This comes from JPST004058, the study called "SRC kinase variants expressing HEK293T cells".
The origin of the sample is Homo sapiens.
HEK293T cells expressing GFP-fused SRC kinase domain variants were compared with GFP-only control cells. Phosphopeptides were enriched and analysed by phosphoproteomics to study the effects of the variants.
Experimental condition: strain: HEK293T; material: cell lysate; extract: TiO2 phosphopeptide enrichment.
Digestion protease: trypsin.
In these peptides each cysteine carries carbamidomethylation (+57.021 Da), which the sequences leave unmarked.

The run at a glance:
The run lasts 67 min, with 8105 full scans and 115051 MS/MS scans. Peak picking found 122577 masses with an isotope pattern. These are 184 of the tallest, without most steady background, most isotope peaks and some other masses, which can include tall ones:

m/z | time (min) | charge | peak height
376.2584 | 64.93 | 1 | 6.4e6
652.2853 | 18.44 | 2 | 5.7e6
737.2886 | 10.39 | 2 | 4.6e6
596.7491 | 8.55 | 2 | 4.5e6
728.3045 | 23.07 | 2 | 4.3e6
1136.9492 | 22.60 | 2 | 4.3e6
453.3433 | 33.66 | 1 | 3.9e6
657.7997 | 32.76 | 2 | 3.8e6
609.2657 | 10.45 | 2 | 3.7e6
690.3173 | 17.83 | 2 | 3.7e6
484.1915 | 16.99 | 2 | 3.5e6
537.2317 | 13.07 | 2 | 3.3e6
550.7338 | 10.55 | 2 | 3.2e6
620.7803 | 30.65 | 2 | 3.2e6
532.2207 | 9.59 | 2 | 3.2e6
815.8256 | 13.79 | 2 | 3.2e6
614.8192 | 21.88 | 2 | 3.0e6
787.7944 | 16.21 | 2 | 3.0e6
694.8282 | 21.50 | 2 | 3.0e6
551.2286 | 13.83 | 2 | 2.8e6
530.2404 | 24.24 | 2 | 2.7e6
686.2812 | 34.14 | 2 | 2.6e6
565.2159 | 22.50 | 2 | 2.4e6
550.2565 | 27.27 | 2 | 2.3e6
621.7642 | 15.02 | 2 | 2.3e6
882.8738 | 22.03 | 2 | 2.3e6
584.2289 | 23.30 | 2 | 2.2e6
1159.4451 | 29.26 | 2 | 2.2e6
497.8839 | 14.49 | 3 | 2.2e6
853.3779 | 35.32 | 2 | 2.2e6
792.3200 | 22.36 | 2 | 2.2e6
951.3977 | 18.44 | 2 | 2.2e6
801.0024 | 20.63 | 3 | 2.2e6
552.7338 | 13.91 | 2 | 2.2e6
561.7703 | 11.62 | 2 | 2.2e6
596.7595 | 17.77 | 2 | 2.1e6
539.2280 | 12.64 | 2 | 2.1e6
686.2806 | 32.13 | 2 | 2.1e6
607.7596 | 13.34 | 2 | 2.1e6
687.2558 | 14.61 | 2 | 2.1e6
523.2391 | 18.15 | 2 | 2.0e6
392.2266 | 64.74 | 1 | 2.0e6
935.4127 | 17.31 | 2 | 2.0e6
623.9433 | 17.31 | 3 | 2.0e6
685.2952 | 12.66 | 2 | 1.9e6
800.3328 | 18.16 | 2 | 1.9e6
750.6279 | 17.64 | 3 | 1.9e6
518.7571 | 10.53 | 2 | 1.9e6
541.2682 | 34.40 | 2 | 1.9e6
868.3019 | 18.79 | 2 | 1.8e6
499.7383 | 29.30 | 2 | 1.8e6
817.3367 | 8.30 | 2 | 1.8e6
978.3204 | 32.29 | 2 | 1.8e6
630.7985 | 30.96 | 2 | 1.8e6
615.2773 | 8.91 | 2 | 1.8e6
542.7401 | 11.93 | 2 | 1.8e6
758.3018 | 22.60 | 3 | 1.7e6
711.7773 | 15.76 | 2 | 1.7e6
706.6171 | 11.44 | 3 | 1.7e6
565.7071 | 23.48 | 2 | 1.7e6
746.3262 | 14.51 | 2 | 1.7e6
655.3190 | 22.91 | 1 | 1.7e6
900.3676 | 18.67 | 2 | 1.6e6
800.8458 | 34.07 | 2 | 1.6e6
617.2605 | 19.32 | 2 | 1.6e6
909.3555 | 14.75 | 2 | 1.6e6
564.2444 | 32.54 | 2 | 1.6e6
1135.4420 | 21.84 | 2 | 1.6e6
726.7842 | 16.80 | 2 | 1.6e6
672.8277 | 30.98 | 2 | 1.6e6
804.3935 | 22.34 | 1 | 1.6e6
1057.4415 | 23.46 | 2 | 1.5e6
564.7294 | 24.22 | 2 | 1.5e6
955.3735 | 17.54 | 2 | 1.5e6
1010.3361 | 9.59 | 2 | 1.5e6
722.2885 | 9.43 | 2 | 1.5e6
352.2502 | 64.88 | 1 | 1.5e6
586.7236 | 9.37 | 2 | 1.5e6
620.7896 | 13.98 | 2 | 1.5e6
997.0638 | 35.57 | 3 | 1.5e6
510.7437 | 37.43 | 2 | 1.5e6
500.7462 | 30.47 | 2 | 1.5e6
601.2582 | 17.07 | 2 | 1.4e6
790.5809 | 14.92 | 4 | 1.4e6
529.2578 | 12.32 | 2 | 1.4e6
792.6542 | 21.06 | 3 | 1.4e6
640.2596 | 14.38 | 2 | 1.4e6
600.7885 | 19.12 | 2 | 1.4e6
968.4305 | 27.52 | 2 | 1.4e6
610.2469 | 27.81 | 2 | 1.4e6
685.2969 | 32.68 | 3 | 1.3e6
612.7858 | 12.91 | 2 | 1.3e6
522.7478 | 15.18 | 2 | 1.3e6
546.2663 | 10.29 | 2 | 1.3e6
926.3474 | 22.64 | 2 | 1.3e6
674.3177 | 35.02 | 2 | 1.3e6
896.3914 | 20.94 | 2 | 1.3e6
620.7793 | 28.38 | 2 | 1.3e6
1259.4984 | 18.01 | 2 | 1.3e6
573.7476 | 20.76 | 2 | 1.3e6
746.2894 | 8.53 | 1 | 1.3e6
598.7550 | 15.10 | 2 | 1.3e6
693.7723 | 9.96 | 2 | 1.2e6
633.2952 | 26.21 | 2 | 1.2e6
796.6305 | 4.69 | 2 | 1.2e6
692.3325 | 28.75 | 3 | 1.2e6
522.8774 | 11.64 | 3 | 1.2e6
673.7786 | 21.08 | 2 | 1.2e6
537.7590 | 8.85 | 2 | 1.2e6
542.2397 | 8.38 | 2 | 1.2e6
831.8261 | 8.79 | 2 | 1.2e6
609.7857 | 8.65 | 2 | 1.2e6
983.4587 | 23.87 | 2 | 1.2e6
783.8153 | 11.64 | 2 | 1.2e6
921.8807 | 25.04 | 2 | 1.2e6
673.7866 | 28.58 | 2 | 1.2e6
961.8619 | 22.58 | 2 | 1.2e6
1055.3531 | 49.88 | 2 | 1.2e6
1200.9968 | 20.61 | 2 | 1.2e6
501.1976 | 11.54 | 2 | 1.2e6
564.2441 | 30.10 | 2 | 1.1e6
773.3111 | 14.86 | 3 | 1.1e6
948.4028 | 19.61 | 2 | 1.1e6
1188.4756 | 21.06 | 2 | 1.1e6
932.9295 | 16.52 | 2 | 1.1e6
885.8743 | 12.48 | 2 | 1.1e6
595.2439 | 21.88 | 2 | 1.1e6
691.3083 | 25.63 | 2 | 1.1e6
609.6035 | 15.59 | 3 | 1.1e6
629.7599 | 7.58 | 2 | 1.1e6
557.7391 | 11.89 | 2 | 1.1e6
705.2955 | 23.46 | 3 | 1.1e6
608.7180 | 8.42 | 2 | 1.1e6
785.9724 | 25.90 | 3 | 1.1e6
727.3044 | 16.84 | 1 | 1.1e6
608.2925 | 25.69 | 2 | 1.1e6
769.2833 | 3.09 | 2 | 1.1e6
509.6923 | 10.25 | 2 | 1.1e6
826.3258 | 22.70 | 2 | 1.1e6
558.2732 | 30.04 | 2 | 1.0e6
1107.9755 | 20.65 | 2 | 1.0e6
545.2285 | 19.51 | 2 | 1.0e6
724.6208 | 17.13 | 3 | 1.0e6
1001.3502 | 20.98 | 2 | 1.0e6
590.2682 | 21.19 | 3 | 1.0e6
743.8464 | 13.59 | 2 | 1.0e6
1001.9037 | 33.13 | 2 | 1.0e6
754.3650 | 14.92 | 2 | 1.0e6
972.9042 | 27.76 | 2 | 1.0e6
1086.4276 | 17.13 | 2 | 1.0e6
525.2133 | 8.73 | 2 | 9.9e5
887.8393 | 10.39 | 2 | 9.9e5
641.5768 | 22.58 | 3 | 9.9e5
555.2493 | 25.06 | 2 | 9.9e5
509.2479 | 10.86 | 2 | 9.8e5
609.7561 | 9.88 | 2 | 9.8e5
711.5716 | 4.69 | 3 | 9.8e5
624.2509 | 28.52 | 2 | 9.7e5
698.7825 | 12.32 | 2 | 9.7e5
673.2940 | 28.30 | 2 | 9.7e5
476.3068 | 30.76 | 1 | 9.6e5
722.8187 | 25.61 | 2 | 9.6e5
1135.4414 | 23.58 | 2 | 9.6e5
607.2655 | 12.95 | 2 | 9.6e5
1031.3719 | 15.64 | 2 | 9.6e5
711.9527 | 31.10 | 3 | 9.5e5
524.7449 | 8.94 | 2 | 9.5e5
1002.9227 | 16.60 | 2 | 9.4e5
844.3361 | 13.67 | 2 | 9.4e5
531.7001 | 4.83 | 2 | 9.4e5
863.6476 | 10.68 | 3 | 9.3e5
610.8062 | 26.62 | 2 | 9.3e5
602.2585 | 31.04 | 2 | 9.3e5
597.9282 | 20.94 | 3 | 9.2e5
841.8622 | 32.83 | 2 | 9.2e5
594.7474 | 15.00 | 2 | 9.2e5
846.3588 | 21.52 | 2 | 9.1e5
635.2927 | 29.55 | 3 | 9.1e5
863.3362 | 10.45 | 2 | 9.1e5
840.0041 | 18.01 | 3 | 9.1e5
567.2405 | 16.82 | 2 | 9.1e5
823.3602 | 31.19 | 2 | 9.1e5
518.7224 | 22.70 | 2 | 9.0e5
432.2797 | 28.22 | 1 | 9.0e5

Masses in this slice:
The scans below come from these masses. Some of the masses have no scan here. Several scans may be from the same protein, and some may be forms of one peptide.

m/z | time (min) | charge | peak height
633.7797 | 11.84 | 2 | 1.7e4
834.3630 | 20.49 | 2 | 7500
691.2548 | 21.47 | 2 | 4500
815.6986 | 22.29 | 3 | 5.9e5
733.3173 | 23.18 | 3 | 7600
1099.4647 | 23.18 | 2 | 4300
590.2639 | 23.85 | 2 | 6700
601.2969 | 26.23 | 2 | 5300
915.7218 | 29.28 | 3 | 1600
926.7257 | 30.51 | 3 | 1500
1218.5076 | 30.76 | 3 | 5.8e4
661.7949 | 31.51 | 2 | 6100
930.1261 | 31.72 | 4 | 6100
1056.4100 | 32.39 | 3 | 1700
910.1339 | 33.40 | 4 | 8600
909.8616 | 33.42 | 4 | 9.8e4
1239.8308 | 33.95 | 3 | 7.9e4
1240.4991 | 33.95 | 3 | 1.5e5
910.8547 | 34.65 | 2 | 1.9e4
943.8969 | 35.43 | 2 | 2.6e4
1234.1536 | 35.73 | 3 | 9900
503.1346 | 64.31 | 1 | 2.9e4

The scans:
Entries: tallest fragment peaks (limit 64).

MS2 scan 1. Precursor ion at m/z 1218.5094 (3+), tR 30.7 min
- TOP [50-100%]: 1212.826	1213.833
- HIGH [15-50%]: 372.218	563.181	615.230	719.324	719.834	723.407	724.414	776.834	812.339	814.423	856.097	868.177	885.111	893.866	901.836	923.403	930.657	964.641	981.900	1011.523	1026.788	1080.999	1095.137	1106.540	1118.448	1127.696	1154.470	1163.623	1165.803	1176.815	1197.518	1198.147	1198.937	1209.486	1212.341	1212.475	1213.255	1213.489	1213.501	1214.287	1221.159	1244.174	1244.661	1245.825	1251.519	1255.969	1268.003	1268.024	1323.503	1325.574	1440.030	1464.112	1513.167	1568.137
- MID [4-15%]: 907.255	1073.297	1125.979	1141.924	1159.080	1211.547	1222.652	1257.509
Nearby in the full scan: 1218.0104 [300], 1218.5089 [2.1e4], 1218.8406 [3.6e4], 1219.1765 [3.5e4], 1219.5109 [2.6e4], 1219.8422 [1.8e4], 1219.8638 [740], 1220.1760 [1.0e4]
Putative IDs: {"QGSGSSQPM(+15.99)EVQEGYGFGSGDDPY(+79.97)SSAEPHVSGVK": "uncertain, 40%", "QGSGSSQPM(+15.99)EVQEGYGFGSGDDPYSS(+79.97)AEPHVSGVK": "outside chance, 10%", "QGSGSSQPM(+15.99)EVQEGYGFGSGDDPYS(+79.97)SAEPHVSGVK": "outside chance, 5%"}
From: Transcription intermediary factor 1-beta (TRIM28, Q13263), if the peptide is right
Fragment ions, assuming the first:
723.407 → y7
719.324 → y13++
776.834 → y14++ +D
1118.448 → y21++
372.218 → y4-H2O
615.230 → b7-NH3
1212.826 → precursor-NH3+++

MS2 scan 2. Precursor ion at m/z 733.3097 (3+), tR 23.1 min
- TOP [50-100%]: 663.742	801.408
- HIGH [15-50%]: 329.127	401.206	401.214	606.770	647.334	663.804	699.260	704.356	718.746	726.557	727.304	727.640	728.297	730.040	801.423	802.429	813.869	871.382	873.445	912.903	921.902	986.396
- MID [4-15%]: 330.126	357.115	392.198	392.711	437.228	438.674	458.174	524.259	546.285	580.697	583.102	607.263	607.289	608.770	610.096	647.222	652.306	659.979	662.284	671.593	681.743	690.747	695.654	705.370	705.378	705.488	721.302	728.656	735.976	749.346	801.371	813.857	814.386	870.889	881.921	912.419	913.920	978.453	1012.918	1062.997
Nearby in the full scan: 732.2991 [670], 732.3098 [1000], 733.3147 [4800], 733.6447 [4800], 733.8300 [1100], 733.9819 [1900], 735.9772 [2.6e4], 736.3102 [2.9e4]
Putative IDs: {"Y(+79.97)LTNEREPY(+79.97)APGTEGNVK": "secure, 99%"}
From: Zinc finger and BTB domain-containing protein 11 (ZBTB11, O95625)
Fragment ions:
546.285 → y5
647.334 → y6 +T
704.356 → y7 +G
801.408 → y8 +P
401.206 → y8++
606.770 → y11++ +PY(+79.97)A
749.346 → y13++ +RE
813.857 → y14++ +E
870.889 → y15++ +N
357.115 → b2 +Y(+79.97)L
458.174 → b3 +T
986.396 → b7
663.742 → b9++ +PY(+79.97)
699.260 → b10++ +A
392.198 → y8-H2O++
662.284 → y12-H2O++
912.903 → y16-NH3++
690.747 → b10-NH3++
329.127 → a2
727.304 → precursor-H2O+++
727.640 → precursor-NH3+++

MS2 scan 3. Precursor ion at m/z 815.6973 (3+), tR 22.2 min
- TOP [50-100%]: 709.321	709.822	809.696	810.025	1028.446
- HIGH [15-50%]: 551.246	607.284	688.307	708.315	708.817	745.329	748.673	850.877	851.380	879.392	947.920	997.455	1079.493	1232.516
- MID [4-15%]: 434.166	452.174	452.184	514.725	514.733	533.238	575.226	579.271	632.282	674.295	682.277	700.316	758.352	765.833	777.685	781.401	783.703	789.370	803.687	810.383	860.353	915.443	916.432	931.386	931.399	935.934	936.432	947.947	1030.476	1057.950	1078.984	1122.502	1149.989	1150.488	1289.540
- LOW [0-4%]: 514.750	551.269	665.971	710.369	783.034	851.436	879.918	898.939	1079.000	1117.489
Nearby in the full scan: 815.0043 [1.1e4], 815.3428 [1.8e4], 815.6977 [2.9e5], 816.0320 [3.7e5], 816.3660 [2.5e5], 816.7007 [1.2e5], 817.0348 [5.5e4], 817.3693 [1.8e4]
Putative IDs: unidentified

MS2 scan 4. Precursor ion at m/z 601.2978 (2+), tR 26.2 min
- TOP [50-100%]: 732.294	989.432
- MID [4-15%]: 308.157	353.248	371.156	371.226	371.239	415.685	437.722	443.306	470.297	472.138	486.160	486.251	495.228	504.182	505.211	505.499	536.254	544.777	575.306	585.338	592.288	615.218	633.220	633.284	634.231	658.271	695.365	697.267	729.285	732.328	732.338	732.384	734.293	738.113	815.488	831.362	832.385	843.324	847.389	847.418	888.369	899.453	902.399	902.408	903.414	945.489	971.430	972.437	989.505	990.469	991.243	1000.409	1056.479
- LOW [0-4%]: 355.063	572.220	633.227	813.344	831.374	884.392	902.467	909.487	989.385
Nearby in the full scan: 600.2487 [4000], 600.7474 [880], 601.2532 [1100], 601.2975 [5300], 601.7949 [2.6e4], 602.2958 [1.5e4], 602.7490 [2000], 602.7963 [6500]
Putative IDs: {"LVSAVVEY(+79.97)GGK": "secure, 99%"}
From: Vacuolar protein sorting-associated protein 45 (VPS45, Q9NRW7)
Fragment ions:
504.182 → y4
633.227 → y5 +E
732.294 → y6 +V
831.362 → y7 +V
902.399 → y8 +A
989.432 → y9 +S
371.226 → b4
470.297 → b5 +V
615.218 → y5-H2O
813.344 → y7-H2O
884.392 → y8-H2O
971.430 → y9-H2O
592.288 → precursor-H2O++
972.437 → y9-H2O iso1

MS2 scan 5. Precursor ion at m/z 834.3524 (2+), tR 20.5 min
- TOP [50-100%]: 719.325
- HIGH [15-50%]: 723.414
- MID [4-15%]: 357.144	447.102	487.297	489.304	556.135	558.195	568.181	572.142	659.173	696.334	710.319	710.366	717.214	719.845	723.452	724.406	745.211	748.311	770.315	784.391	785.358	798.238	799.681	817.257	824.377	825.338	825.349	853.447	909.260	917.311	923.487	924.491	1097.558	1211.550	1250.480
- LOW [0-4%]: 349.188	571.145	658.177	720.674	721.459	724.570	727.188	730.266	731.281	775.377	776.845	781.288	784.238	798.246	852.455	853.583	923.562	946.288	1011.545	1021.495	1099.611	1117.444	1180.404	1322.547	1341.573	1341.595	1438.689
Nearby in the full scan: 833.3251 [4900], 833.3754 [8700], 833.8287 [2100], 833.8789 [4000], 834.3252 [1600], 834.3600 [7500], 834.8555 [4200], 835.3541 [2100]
Putative IDs: {"DDPY(+79.97)SSAEPHVSGVK": "secure, 99%"}
From: Transcription intermediary factor 1-beta (TRIM28, Q13263)
Fragment ions:
489.304 → y5
723.414 → y7 +PH
852.455 → y8 +E
923.487 → y9 +A
1097.558 → y11 +SS
719.325 → y13++ +PY(+79.97)
776.845 → y14++ +D
571.145 → b4
658.177 → b5 +S
745.211 → b6 +S
710.319 → y13-H2O++
727.188 → b6-H2O
798.238 → b7-H2O
717.214 → a6
785.358 → precursor-H3PO4++
825.349 → precursor-H2O++

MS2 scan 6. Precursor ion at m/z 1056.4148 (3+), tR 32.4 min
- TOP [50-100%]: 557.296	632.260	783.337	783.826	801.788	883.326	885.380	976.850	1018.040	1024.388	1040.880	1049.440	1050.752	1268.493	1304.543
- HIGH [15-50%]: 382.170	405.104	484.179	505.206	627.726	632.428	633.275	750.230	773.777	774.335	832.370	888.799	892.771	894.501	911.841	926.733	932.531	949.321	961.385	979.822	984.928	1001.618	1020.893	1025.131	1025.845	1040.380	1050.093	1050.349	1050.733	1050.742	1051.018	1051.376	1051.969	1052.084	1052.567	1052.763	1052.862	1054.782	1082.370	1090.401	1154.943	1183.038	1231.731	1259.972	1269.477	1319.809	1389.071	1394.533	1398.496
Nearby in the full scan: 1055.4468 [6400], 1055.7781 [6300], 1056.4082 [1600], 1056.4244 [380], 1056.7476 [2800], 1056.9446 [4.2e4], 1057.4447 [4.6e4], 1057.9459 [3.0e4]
Putative IDs: {"QGSGSSQPMEVQEGYGFGSGDDPY(+79.97)SSAEPH": "favoured, 80%"}
From: Transcription intermediary factor 1-beta (TRIM28, Q13263), if the peptide is right
Fragment ions:
382.170 → y3 +EPH
484.179 → y8++
1082.370 → y9 +D
627.726 → y11++ +GD
1398.496 → y13 +GS
801.788 → y15++ +GF
883.326 → y16++ +Y
911.841 → y17++ +G
1040.380 → y19++ +QE
1268.493 → y23++
632.260 → b7
1259.972 → y23-NH3++
1050.733 → precursor-NH3+++
1040.880 → y19++ iso1

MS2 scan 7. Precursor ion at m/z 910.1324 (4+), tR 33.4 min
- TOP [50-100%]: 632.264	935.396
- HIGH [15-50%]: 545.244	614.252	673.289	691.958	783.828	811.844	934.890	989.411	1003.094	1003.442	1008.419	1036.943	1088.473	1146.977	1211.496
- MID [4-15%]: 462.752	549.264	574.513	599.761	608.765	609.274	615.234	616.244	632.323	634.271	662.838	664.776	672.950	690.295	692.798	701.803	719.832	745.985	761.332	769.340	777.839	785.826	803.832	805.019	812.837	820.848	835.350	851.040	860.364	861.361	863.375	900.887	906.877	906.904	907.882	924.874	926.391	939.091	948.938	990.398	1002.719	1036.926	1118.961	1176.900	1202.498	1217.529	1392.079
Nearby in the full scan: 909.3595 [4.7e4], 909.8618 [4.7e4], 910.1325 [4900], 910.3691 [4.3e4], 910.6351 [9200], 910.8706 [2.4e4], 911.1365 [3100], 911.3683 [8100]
Putative IDs: {"QGSGSSQPMEVQEGYGFGSGDDPY(+79.97)SSAEPHVSGVK": "probable, 90%"}
From: Transcription intermediary factor 1-beta (TRIM28, Q13263)
Fragment ions:
934.890 → y18++
1008.419 → y19++ +F
1036.926 → y20++ +G
745.985 → y21+++ +Y
1146.977 → y22++ +G
1211.496 → y23++ +E
632.264 → b7
860.364 → b9 +PM
989.411 → b10 +E
1088.473 → b11 +V
926.391 → y18-NH3++
1202.498 → y23-H2O++
614.252 → b7-H2O
615.234 → b7-NH3
861.361 → b9 iso1

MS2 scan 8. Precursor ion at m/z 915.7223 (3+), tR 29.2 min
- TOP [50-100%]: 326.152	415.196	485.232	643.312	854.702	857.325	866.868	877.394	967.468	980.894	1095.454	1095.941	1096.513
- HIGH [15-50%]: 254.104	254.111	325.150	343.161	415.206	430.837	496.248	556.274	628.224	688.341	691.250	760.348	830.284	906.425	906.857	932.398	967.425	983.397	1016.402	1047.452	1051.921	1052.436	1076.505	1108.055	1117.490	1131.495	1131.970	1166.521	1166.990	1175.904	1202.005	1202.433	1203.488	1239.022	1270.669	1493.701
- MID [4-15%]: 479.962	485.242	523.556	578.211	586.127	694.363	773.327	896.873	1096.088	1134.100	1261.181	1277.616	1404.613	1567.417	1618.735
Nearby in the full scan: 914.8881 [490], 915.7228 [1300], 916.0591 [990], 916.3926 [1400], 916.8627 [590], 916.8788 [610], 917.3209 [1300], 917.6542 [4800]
Putative IDs: {"(+42.01)-AASAAAASAAAASAASGS(+79.97)PGPGEGS(+79.97)AGGEKR": "uncertain, 60%", "(+42.01)-AASAAAASAAAASAAS(+79.97)GSPGPGEGS(+79.97)AGGEKR": "outside chance, 10%", "(+42.01)-AASAAAASAAAASAAS(+79.97)GS(+79.97)PGPGEGSAGGEKR": "outside chance, 5%", "(+42.01)-AASAAAASAAAAS(+79.97)AASGSPGPGEGS(+79.97)AGGEKR": "outside chance, 5%"}
From: Transcription intermediary factor 1-beta (TRIM28, Q13263)
Fragment ions, assuming the first:
980.894 → y21++
1016.402 → y22++ +A
1051.921 → y23++ +A
1095.454 → y24++ +S
1202.005 → y27++ +AAA
343.161 → b4
485.232 → b6 +AA
556.274 → b7 +A
643.312 → b8 +S
1404.613 → y15-H3PO4
857.325 → y18-H2O++
967.425 → y22-H3PO4++
1117.490 → y26-H3PO4++
254.111 → b3-H2O
325.150 → b4-H2O

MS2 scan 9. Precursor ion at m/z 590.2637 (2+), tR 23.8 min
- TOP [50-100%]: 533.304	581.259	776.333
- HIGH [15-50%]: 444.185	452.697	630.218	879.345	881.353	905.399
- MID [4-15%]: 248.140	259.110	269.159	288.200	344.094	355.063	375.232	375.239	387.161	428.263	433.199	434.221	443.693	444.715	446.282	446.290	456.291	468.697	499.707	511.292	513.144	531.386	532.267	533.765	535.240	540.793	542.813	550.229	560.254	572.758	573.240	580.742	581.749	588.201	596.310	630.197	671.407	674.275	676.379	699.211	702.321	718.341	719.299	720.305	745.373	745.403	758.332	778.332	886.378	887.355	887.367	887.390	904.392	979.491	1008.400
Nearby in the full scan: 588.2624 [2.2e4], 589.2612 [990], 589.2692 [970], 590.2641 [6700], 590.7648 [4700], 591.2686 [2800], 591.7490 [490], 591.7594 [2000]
Putative IDs: {"QFQY(+79.97)SASLR": "secure, 99%"}
From: Zinc finger and BTB domain-containing protein 11 (ZBTB11, O95625)
Fragment ions:
288.200 → y2 +LR
375.232 → y3 +S
533.304 → y5 +SA
776.333 → y6 +Y(+79.97)
904.392 → y7 +Q
452.697 → y7++
428.263 → y4-H2O
758.332 → y6-H2O
886.378 → y7-H2O
887.367 → y7-NH3
443.693 → y7-H2O++
444.185 → y7-NH3++
259.110 → b2-NH3
387.161 → b3-NH3
630.197 → b4-NH3
248.140 → a2
581.259 → precursor-H2O++
581.749 → precursor-NH3++

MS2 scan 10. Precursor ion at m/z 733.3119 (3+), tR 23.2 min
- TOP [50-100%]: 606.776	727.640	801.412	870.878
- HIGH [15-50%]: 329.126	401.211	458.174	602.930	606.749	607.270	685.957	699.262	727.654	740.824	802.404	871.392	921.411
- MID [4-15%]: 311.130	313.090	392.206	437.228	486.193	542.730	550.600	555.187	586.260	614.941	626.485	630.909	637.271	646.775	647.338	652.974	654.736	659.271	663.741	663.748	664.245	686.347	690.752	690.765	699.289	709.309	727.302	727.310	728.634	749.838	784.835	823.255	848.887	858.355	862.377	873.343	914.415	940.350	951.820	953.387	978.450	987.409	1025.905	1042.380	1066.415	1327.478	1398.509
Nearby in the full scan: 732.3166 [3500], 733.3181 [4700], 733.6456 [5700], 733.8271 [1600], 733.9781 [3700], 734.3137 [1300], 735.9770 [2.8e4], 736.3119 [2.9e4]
The same precursor as scan 2 and at about the same time. Recurring here: scan 2's b3, b9++, b10++, y6, y8, y8++, y11++ and y15++.
Putative IDs: {"Y(+79.97)LTNEREPY(+79.97)APGTEGNVK": "probable, 90%"}
From: Zinc finger and BTB domain-containing protein 11 (ZBTB11, O95625)
Fragment ions:
647.338 → y6
801.412 → y8 +PG
401.211 → y8++
606.776 → y11++ +PY(+79.97)A
870.878 → y15++
921.411 → y16++ +T
458.174 → b3 +Y(+79.97)LT
663.741 → b9++
699.262 → b10++ +A
686.347 → y7-H2O
392.206 → y8-H2O++
740.824 → y13-NH3++
862.377 → y15-NH3++
555.187 → b4-NH3
1066.415 → b8-NH3
654.736 → b9-H2O++
690.752 → b10-NH3++
329.126 → a2
727.310 → precursor-H2O+++
727.640 → precursor-NH3+++
664.245 → b9++ iso1

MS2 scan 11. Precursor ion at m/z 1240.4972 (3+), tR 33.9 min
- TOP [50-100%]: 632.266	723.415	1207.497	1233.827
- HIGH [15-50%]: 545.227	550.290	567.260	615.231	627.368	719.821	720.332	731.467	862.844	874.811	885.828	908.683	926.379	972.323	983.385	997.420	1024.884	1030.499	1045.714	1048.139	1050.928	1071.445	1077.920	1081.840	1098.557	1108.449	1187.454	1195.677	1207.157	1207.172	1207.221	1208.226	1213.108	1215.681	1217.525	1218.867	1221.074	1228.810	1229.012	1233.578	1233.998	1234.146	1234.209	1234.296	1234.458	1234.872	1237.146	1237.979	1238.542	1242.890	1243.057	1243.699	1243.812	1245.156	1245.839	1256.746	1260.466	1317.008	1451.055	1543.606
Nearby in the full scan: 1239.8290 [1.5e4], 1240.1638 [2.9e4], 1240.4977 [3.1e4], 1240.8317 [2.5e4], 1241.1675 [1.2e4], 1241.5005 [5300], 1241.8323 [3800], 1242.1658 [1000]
Putative IDs: {"QGSGSSQPMEVQEGY(+79.97)GFGSGDDPY(+79.97)SSAEPHVSGVK via the M+2 peak": "outside chance, 10%", "QGSGSSQPMEVQEGYGFGSGDDPYS(+79.97)S(+79.97)AEPHVSGVK via the M+2 peak": "outside chance, 10%", "QGSGSSQPMEVQEGY(+79.97)GFGSGDDPYSS(+79.97)AEPHVSGVK via the M+2 peak": "outside chance, 10%", "QGSGSSQPMEVQEGYGFGSGDDPY(+79.97)SS(+79.97)AEPHVSGVK via the M+2 peak": "outside chance, 5%"}
From: Transcription intermediary factor 1-beta (TRIM28, Q13263), if the peptide is right
Fragment ions, assuming the first:
723.415 → y7
1543.606 → y28++
632.266 → b7
926.379 → y18-NH3++
615.231 → b7-NH3
1071.445 → b11-NH3
1207.172 → precursor-H3PO4+++
1233.827 → precursor-H2O+++
1234.146 → precursor-NH3+++
1207.497 → precursor-H3PO4+++ iso1

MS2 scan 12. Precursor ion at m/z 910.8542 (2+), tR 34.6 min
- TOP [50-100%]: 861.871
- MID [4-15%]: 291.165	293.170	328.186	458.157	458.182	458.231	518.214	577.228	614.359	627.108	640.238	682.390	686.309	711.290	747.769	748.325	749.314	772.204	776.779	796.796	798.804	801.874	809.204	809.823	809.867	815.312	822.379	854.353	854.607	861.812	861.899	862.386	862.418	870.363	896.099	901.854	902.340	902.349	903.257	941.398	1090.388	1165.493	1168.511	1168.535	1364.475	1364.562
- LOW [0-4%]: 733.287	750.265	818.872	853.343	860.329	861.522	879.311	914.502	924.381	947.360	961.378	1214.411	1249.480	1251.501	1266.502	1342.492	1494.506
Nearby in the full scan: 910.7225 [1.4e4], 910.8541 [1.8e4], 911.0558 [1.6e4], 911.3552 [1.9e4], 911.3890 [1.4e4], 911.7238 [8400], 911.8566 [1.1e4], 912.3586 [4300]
Putative IDs: {"DIVENY(+79.97)FMRDS(+79.97)GSK": "favoured, 80%", "DIVENY(+79.97)FMRDSGS(+79.97)K": "outside chance, 20%"}
From: Transcription intermediary factor 1-beta (TRIM28, Q13263)
Fragment ions, assuming the first:
291.165 → y3 +GSK
458.157 → y4 +S(+79.97)
860.329 → y7 +MRD
1364.475 → y10 +NY(+79.97)F
796.796 → y12++ +VE
853.343 → y13++ +I
328.186 → b3 +DIV
961.378 → b7
711.290 → y6-H2O
1266.502 → y10-H3PO4
861.871 → precursor-H3PO4++
901.854 → precursor-H2O++
902.340 → precursor-NH3++

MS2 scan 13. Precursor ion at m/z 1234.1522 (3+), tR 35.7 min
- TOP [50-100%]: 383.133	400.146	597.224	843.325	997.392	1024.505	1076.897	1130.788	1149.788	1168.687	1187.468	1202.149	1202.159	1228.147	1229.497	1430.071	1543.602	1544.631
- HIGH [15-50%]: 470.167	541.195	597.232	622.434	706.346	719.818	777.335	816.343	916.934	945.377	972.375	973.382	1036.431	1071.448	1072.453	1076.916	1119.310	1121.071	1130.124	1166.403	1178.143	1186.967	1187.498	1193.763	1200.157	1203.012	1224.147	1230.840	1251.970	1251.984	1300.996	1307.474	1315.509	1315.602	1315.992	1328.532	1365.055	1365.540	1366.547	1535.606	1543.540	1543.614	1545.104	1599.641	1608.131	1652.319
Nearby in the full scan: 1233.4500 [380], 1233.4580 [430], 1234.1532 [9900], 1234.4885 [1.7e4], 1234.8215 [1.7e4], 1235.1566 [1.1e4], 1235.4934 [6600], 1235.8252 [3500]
Putative IDs: {"(-17.03)-QGSGSSQPMEVQEGY(+79.97)GFGSGDDPY(+79.97)SSAEPHVSGVK": "uncertain, 40%"}
From: Transcription intermediary factor 1-beta (TRIM28, Q13263), if the peptide is right
Fragment ions:
1186.967 → y22++
1315.509 → y24++ +QE
1365.055 → y25++ +V
1543.614 → y28++ +PME
1178.143 → y33+++
400.146 → b5
843.325 → b9
972.375 → b10 +E
1071.448 → b11 +V
1328.532 → b13 +QE
597.224 → b7-H2O
1228.147 → precursor-H2O+++
973.382 → b10 iso1
1187.468 → y22++ iso1

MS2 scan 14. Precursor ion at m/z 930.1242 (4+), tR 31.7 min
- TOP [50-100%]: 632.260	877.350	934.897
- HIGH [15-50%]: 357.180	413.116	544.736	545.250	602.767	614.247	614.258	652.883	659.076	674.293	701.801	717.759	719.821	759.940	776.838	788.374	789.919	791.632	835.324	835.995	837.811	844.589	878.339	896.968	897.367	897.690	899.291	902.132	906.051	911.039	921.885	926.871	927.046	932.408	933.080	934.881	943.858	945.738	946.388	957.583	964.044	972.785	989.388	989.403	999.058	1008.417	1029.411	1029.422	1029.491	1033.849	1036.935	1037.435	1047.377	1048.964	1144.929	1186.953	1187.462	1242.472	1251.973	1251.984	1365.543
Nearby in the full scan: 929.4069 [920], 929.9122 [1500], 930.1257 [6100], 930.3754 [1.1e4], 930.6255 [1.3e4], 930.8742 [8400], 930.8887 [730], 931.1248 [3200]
Against scan 7, this peptide measures about 79.97 Da heavier. Recurring here: that scan's b7, b10, y18++, y19++ and y20++. Shifted by that mass, divided by the ion's charge: that scan's y22++ to 1186.953.
Putative IDs: {"QGSGSSQPMEVQEGY(+79.97)GFGSGDDPY(+79.97)SSAEPHVSGVK": "uncertain, 60%"}
From: Transcription intermediary factor 1-beta (TRIM28, Q13263), if the peptide is right
Fragment ions:
776.838 → y14++
934.881 → y18++
1008.417 → y19++ +F
1036.935 → y20++ +G
1186.953 → y22++ +GY(+79.97)
791.632 → y22+++
877.350 → y24+++ +QE
1029.411 → y28+++
632.260 → b7
989.403 → b10 +PME
897.367 → y17-H2O++
1242.472 → y23-H2O++
614.258 → b7-H2O
1037.435 → y20++ iso1
1187.462 → y22++ iso1

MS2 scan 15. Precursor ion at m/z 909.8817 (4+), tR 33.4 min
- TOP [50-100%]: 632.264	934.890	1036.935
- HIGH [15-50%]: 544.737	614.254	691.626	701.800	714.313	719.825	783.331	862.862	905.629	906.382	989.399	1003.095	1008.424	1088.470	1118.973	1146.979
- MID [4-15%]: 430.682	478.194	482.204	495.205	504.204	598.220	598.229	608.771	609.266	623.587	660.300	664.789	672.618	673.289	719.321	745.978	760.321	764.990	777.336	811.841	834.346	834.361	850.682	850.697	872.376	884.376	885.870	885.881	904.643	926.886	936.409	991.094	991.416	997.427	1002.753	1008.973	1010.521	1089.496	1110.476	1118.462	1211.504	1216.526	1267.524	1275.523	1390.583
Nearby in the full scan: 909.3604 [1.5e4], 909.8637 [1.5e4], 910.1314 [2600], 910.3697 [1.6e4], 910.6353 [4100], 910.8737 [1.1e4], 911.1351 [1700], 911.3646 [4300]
Compared with scan 7, the neutral mass is about 1.00 Da lighter. Shared peaks include that scan's y18++, y19++, y20++, y21+++, y22++ and y23++.
Putative IDs: {"(-17.03)-QGSGSSQPM(+15.99)EVQEGYGFGSGDDPY(+79.97)SSAEPHVSGVK": "probable, 90%"}
From: Transcription intermediary factor 1-beta (TRIM28, Q13263)
Fragment ions:
1010.521 → y10
719.321 → y13++ +PY(+79.97)S
834.346 → y15++ +DD
862.862 → y16++ +G
906.382 → y17++ +S
934.890 → y18++ +G
623.587 → y18+++
1008.424 → y19++ +F
672.618 → y19+++
1036.935 → y20++ +G
691.626 → y20+++
1118.462 → y21++ +Y
745.978 → y21+++
1146.979 → y22++ +G
764.990 → y22+++
1211.504 → y23++ +E
1275.523 → y24++ +Q
850.682 → y24+++
598.220 → b7-NH3
905.629 → precursor-NH3++++
478.194 → internal QEGY
719.825 → y13++ iso1
1118.973 → y21++ iso1

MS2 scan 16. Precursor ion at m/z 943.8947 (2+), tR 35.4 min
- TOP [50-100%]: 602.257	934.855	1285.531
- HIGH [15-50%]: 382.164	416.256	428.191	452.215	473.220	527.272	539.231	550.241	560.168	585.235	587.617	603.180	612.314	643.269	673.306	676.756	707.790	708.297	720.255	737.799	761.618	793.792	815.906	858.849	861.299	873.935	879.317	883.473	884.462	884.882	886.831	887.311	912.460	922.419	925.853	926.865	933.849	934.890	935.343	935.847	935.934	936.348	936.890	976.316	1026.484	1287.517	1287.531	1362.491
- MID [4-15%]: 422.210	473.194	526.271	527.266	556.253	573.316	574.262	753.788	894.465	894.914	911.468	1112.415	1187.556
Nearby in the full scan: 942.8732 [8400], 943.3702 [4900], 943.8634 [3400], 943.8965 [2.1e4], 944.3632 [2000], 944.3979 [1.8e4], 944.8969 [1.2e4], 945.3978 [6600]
Putative IDs: {"GIGMNEPLVDCEGY(+79.97)PR": "probable, 90%"}
From: 26S proteasome non-ATPase regulatory subunit 9 (PSMD9, O00233)
Fragment ions:
861.299 → y6
976.316 → y7 +D
1285.531 → y10 +PLV
643.269 → y10++
707.790 → y11++ +E
858.849 → y14++ +GMN
473.220 → b5
602.257 → b6 +E
911.468 → b9 +PLV
1026.484 → b10 +D
585.235 → b6-NH3
883.473 → a9
894.914 → precursor-H3PO4++
934.890 → precursor-H2O++
708.297 → y11++ iso1

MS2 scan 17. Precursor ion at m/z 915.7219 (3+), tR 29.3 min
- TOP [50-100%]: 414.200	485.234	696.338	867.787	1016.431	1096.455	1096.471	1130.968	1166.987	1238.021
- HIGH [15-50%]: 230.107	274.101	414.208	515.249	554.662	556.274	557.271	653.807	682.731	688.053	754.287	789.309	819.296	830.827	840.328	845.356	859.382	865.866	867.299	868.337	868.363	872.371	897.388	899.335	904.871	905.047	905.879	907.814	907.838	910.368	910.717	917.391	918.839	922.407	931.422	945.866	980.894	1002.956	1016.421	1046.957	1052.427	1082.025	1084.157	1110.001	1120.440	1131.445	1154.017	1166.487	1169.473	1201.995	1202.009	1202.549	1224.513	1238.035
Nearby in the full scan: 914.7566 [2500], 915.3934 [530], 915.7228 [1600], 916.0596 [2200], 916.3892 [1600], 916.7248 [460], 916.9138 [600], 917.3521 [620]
Putative IDs: {"(+42.01)-AASAAAASAAAASAASGS(+79.97)PGPGEGS(+79.97)AGGEKR": "uncertain, 60%", "(+42.01)-AASAAAASAAAASAAS(+79.97)GS(+79.97)PGPGEGSAGGEKR": "outside chance, 15%", "(+42.01)-AASAAAASAAAASAAS(+79.97)GSPGPGEGS(+79.97)AGGEKR": "outside chance, 10%"}
From: Transcription intermediary factor 1-beta (TRIM28, Q13263)
Fragment ions, assuming the first:
830.827 → y17++
980.894 → y21++
1016.421 → y22++ +A
1130.968 → y25++ +ASA
1166.487 → y26++ +A
1202.009 → y27++ +A
414.200 → b5
485.234 → b6 +A
556.274 → b7 +A
1002.956 → y23-H3PO4++
696.338 → b9-H2O
1166.987 → y26++ iso1

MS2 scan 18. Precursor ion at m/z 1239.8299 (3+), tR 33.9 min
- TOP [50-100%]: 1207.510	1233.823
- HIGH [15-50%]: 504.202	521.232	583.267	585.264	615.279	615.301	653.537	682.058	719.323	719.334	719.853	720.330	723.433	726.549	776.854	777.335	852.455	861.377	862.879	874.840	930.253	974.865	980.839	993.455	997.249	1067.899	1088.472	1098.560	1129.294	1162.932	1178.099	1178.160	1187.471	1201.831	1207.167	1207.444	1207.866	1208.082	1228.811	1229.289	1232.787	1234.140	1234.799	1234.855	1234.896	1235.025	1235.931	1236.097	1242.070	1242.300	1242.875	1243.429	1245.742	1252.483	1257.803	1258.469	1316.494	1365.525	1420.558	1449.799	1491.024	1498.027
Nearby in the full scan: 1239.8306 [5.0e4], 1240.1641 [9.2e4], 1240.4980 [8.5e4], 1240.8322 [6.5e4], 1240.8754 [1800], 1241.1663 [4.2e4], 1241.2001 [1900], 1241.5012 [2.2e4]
Putative IDs: {"QGSGSSQPMEVQEGY(+79.97)GFGSGDDPY(+79.97)SSAEPHVSGVK": "outside chance, 20%", "QGSGSSQPMEVQEGYGFGS(+79.97)GDDPY(+79.97)SSAEPHVSGVK": "outside chance, 10%"}
From: Transcription intermediary factor 1-beta (TRIM28, Q13263), if the peptide is right
Fragment ions, assuming the first:
852.455 → y8
719.323 → y13++
862.879 → y16++ +GDD
504.202 → b6
1088.472 → b11
1420.558 → y26-H2O++
1207.167 → precursor-H3PO4+++
1233.823 → precursor-H2O+++
1234.140 → precursor-NH3+++
1207.510 → precursor-H3PO4+++ iso1

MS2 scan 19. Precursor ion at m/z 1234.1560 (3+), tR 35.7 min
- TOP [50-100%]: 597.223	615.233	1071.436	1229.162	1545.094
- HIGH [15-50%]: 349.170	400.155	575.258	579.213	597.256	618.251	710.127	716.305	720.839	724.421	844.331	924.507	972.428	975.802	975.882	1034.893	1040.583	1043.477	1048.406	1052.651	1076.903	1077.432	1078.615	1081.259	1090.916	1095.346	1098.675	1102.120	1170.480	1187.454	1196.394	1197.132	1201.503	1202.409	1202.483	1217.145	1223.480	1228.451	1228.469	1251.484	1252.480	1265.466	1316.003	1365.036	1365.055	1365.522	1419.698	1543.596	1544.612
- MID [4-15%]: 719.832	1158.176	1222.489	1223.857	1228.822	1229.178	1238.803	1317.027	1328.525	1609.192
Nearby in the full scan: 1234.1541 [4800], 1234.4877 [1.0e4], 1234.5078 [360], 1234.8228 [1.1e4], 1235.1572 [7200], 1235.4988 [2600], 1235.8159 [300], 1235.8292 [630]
Putative IDs: {"(-17.03)-QGSGSSQPMEVQEGYGFGSGDDPY(+79.97)SS(+79.97)AEPHVSGVK": "outside chance, 10%", "(-17.03)-QGSGSSQPMEVQEGYGFGSGDDPYS(+79.97)S(+79.97)AEPHVSGVK": "outside chance, 10%", "(-17.03)-QGSGSSQPMEVQEGYGFGSGDDPY(+79.97)SSAEPHVS(+79.97)GVK": "outside chance, 10%", "(-17.03)-QGSGSSQPMEVQEGYGFGSGDDPY(+79.97)S(+79.97)SAEPHVSGVK": "outside chance, 5%"}
From: Transcription intermediary factor 1-beta (TRIM28, Q13263), if the peptide is right
Fragment ions, assuming the first:
1048.406 → y19++
1076.903 → y20++ +G
1251.484 → y23++ +EGY
1365.036 → y25++ +VQ
1543.596 → y28++ +PME
1197.132 → y34+++
615.233 → b7
1071.436 → b11
1328.525 → b13 +QE
1202.483 → y23-H3PO4++
597.223 → b7-H2O
1201.503 → precursor-H3PO4+++
1228.469 → precursor-NH3+++

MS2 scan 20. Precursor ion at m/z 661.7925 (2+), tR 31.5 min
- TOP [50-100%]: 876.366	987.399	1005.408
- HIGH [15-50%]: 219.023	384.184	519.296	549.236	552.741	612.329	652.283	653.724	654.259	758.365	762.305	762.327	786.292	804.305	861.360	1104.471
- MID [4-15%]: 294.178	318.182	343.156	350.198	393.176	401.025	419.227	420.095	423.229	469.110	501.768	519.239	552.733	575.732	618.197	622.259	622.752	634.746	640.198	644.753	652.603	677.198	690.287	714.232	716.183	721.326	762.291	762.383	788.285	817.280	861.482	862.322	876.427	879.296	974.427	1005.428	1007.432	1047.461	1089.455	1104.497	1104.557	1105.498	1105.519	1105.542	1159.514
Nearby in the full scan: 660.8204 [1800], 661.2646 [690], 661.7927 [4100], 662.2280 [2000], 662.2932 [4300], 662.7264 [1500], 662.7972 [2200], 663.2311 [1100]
Putative IDs: {"AFVENY(+79.97)PQFK": "secure, 99%"}
From: Vacuolar protein sorting-associated protein 45 (VPS45, Q9NRW7)
Fragment ions:
294.178 → y2 +FK
519.296 → y4 +PQ
762.327 → y5 +Y(+79.97)
876.366 → y6 +N
1005.408 → y7 +E
1104.471 → y8 +V
552.741 → y8++
318.182 → b3 +AFV
804.305 → b6 +ENY(+79.97)
987.399 → y7-H2O
786.292 → b6-H2O

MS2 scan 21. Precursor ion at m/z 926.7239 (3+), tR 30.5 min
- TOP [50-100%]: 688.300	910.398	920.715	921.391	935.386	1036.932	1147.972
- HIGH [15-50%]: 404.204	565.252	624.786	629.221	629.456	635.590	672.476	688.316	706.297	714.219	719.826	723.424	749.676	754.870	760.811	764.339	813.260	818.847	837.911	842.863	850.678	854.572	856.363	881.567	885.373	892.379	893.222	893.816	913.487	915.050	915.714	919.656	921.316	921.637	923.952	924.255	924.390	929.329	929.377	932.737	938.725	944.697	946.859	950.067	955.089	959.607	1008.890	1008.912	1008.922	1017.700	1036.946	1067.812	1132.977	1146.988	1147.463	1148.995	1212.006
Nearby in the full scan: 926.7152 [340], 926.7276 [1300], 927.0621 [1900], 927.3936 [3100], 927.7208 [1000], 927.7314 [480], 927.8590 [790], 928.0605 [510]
Putative IDs: {"EVQEGYGFGSGDDPY(+79.97)SSAEPHVSGVK": "outside chance, 20%", "EVQEGYGFGSGDDPYSS(+79.97)AEPHVSGVK": "outside chance, 10%", "EVQEGYGFGSGDDPYS(+79.97)SAEPHVSGVK": "outside chance, 10%"}
From: Transcription intermediary factor 1-beta (TRIM28, Q13263), if the peptide is right
Fragment ions, assuming the first:
723.424 → y7
1036.932 → y20++
1146.988 → y22++ +GY
706.297 → b6
910.398 → b8 +GF
688.300 → b6-H2O
892.379 → b8-H2O
920.715 → precursor-H2O+++

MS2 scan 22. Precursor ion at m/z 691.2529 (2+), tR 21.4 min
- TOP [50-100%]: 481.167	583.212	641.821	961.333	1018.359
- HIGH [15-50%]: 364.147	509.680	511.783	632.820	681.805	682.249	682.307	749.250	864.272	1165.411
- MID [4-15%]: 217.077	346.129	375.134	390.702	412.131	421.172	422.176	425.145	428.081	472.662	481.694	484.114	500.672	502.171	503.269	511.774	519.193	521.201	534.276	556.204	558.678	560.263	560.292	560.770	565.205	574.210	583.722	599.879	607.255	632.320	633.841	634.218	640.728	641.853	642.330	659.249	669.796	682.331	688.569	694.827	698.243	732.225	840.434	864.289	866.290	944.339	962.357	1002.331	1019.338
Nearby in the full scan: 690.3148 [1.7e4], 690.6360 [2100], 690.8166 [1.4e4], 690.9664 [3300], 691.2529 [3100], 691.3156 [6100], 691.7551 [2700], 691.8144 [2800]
Putative IDs: {"TDFGPDDDTY(+79.97)R": "secure, 99%"}
From: Zinc finger and BTB domain-containing protein 11 (ZBTB11, O95625)
Fragment ions:
519.193 → y3 +TY(+79.97)R
634.218 → y4 +D
749.250 → y5 +D
375.134 → y5++
864.272 → y6 +D
961.333 → y7 +P
481.167 → y7++
1018.359 → y8 +G
509.680 → y8++
1165.411 → y9 +F
583.212 → y9++
640.728 → y10++ +D
364.147 → b3 +TDF
421.172 → b4 +G
502.171 → y3-NH3
732.225 → y5-NH3
472.662 → y7-NH3++
500.672 → y8-H2O++
574.210 → y9-H2O++
682.249 → precursor-H2O++

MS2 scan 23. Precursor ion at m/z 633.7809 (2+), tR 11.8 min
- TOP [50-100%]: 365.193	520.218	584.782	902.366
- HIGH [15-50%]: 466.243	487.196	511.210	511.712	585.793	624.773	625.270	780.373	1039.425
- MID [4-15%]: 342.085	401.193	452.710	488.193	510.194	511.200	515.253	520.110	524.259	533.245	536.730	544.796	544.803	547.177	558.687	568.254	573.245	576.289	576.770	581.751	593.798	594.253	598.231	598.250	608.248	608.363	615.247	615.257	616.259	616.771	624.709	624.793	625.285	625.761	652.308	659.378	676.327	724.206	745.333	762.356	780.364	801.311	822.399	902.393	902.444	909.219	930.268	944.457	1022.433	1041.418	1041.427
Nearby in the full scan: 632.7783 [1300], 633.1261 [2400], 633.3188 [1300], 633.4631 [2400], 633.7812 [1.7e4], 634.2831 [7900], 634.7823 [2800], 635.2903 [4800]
Putative IDs: {"NIHTGEQPY(+79.97)K": "secure, 99%"}
From: Zinc finger protein 675 (ZNF675, Q8TD23)
Fragment ions:
487.196 → y3 +PY(+79.97)K
615.257 → y4 +Q
801.311 → y6 +GE
902.366 → y7 +T
1039.425 → y8 +H
520.218 → y8++
365.193 → b3 +NIH
466.243 → b4 +T
652.308 → b6 +GE
780.364 → b7 +Q
598.231 → y4-NH3
511.210 → y8-H2O++
762.356 → b7-H2O
624.773 → precursor-H2O++
625.270 → precursor-NH3++

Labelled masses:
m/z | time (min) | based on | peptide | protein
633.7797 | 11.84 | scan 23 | NIHTGEQPY(+79.97)K | ZNF675
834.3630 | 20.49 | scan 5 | DDPY(+79.97)SSAEPHVSGVK | TRIM28
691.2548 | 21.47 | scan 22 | TDFGPDDDTY(+79.97)R | ZBTB11
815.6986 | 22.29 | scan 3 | unknown | -
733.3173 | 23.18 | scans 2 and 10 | Y(+79.97)LTNEREPY(+79.97)APGTEGNVK | ZBTB11
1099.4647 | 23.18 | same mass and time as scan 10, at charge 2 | Y(+79.97)LTNEREPY(+79.97)APGTEGNVK | ZBTB11
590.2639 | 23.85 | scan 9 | QFQY(+79.97)SASLR | ZBTB11
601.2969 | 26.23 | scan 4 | LVSAVVEY(+79.97)GGK | VPS45
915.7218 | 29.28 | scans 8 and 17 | (+42.01)-AASAAAASAAAASAASGS(+79.97)PGPGEGS(+79.97)AGGEKR (site uncertain) | TRIM28
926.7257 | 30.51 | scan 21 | EVQEGYGFGSGDDPY(+79.97)SSAEPHVSGVK (only a guess) | TRIM28, if the peptide is right
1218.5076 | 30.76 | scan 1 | QGSGSSQPM(+15.99)EVQEGYGFGSGDDPY(+79.97)SSAEPHVSGVK (only a guess) | TRIM28, if the peptide is right
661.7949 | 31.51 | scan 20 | AFVENY(+79.97)PQFK | VPS45
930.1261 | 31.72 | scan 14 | QGSGSSQPMEVQEGY(+79.97)GFGSGDDPY(+79.97)SSAEPHVSGVK (uncertain) | TRIM28, if the peptide is right
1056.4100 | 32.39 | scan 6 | QGSGSSQPMEVQEGYGFGSGDDPY(+79.97)SSAEPH (uncertain) | TRIM28, if the peptide is right
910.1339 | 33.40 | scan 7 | QGSGSSQPMEVQEGYGFGSGDDPY(+79.97)SSAEPHVSGVK | TRIM28
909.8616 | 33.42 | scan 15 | (-17.03)-QGSGSSQPM(+15.99)EVQEGYGFGSGDDPY(+79.97)SSAEPHVSGVK | TRIM28
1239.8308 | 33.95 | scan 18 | QGSGSSQPMEVQEGY(+79.97)GFGSGDDPY(+79.97)SSAEPHVSGVK (only a guess) | TRIM28, if the peptide is right
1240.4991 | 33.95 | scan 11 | QGSGSSQPMEVQEGY(+79.97)GFGSGDDPY(+79.97)SSAEPHVSGVK via the M+2 peak (only a guess) | TRIM28, if the peptide is right
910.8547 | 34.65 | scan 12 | DIVENY(+79.97)FMRDS(+79.97)GSK (site uncertain) | TRIM28
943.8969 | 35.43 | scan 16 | GIGMNEPLVDCEGY(+79.97)PR | PSMD9
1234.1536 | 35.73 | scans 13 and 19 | (-17.03)-QGSGSSQPMEVQEGY(+79.97)GFGSGDDPY(+79.97)SSAEPHVSGVK (only a guess) | TRIM28, if the peptide is right
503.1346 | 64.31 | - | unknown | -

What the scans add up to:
- Scans 2, 9, 10 and 22: 3 peptides of Zinc finger and BTB domain-containing protein 11 (ZBTB11, O95625). These scans cover residues 13-30, 494-504 and 605-613 of its 1053 residues.
- Scans 4 and 20: 2 peptides of Vacuolar protein sorting-associated protein 45 (VPS45, Q9NRW7). These scans cover residues 313-322 and 422-432 of its 570 residues.
- Scans 5, 7, 8, 12, 15 and 17: 4 peptides of Transcription intermediary factor 1-beta (TRIM28, Q13263). These scans cover residues 2-32, 128-141 and 435-469 of its 835 residues. Scans 1, 6, 11, 13, 14, 18, 19 and 21 may belong here too.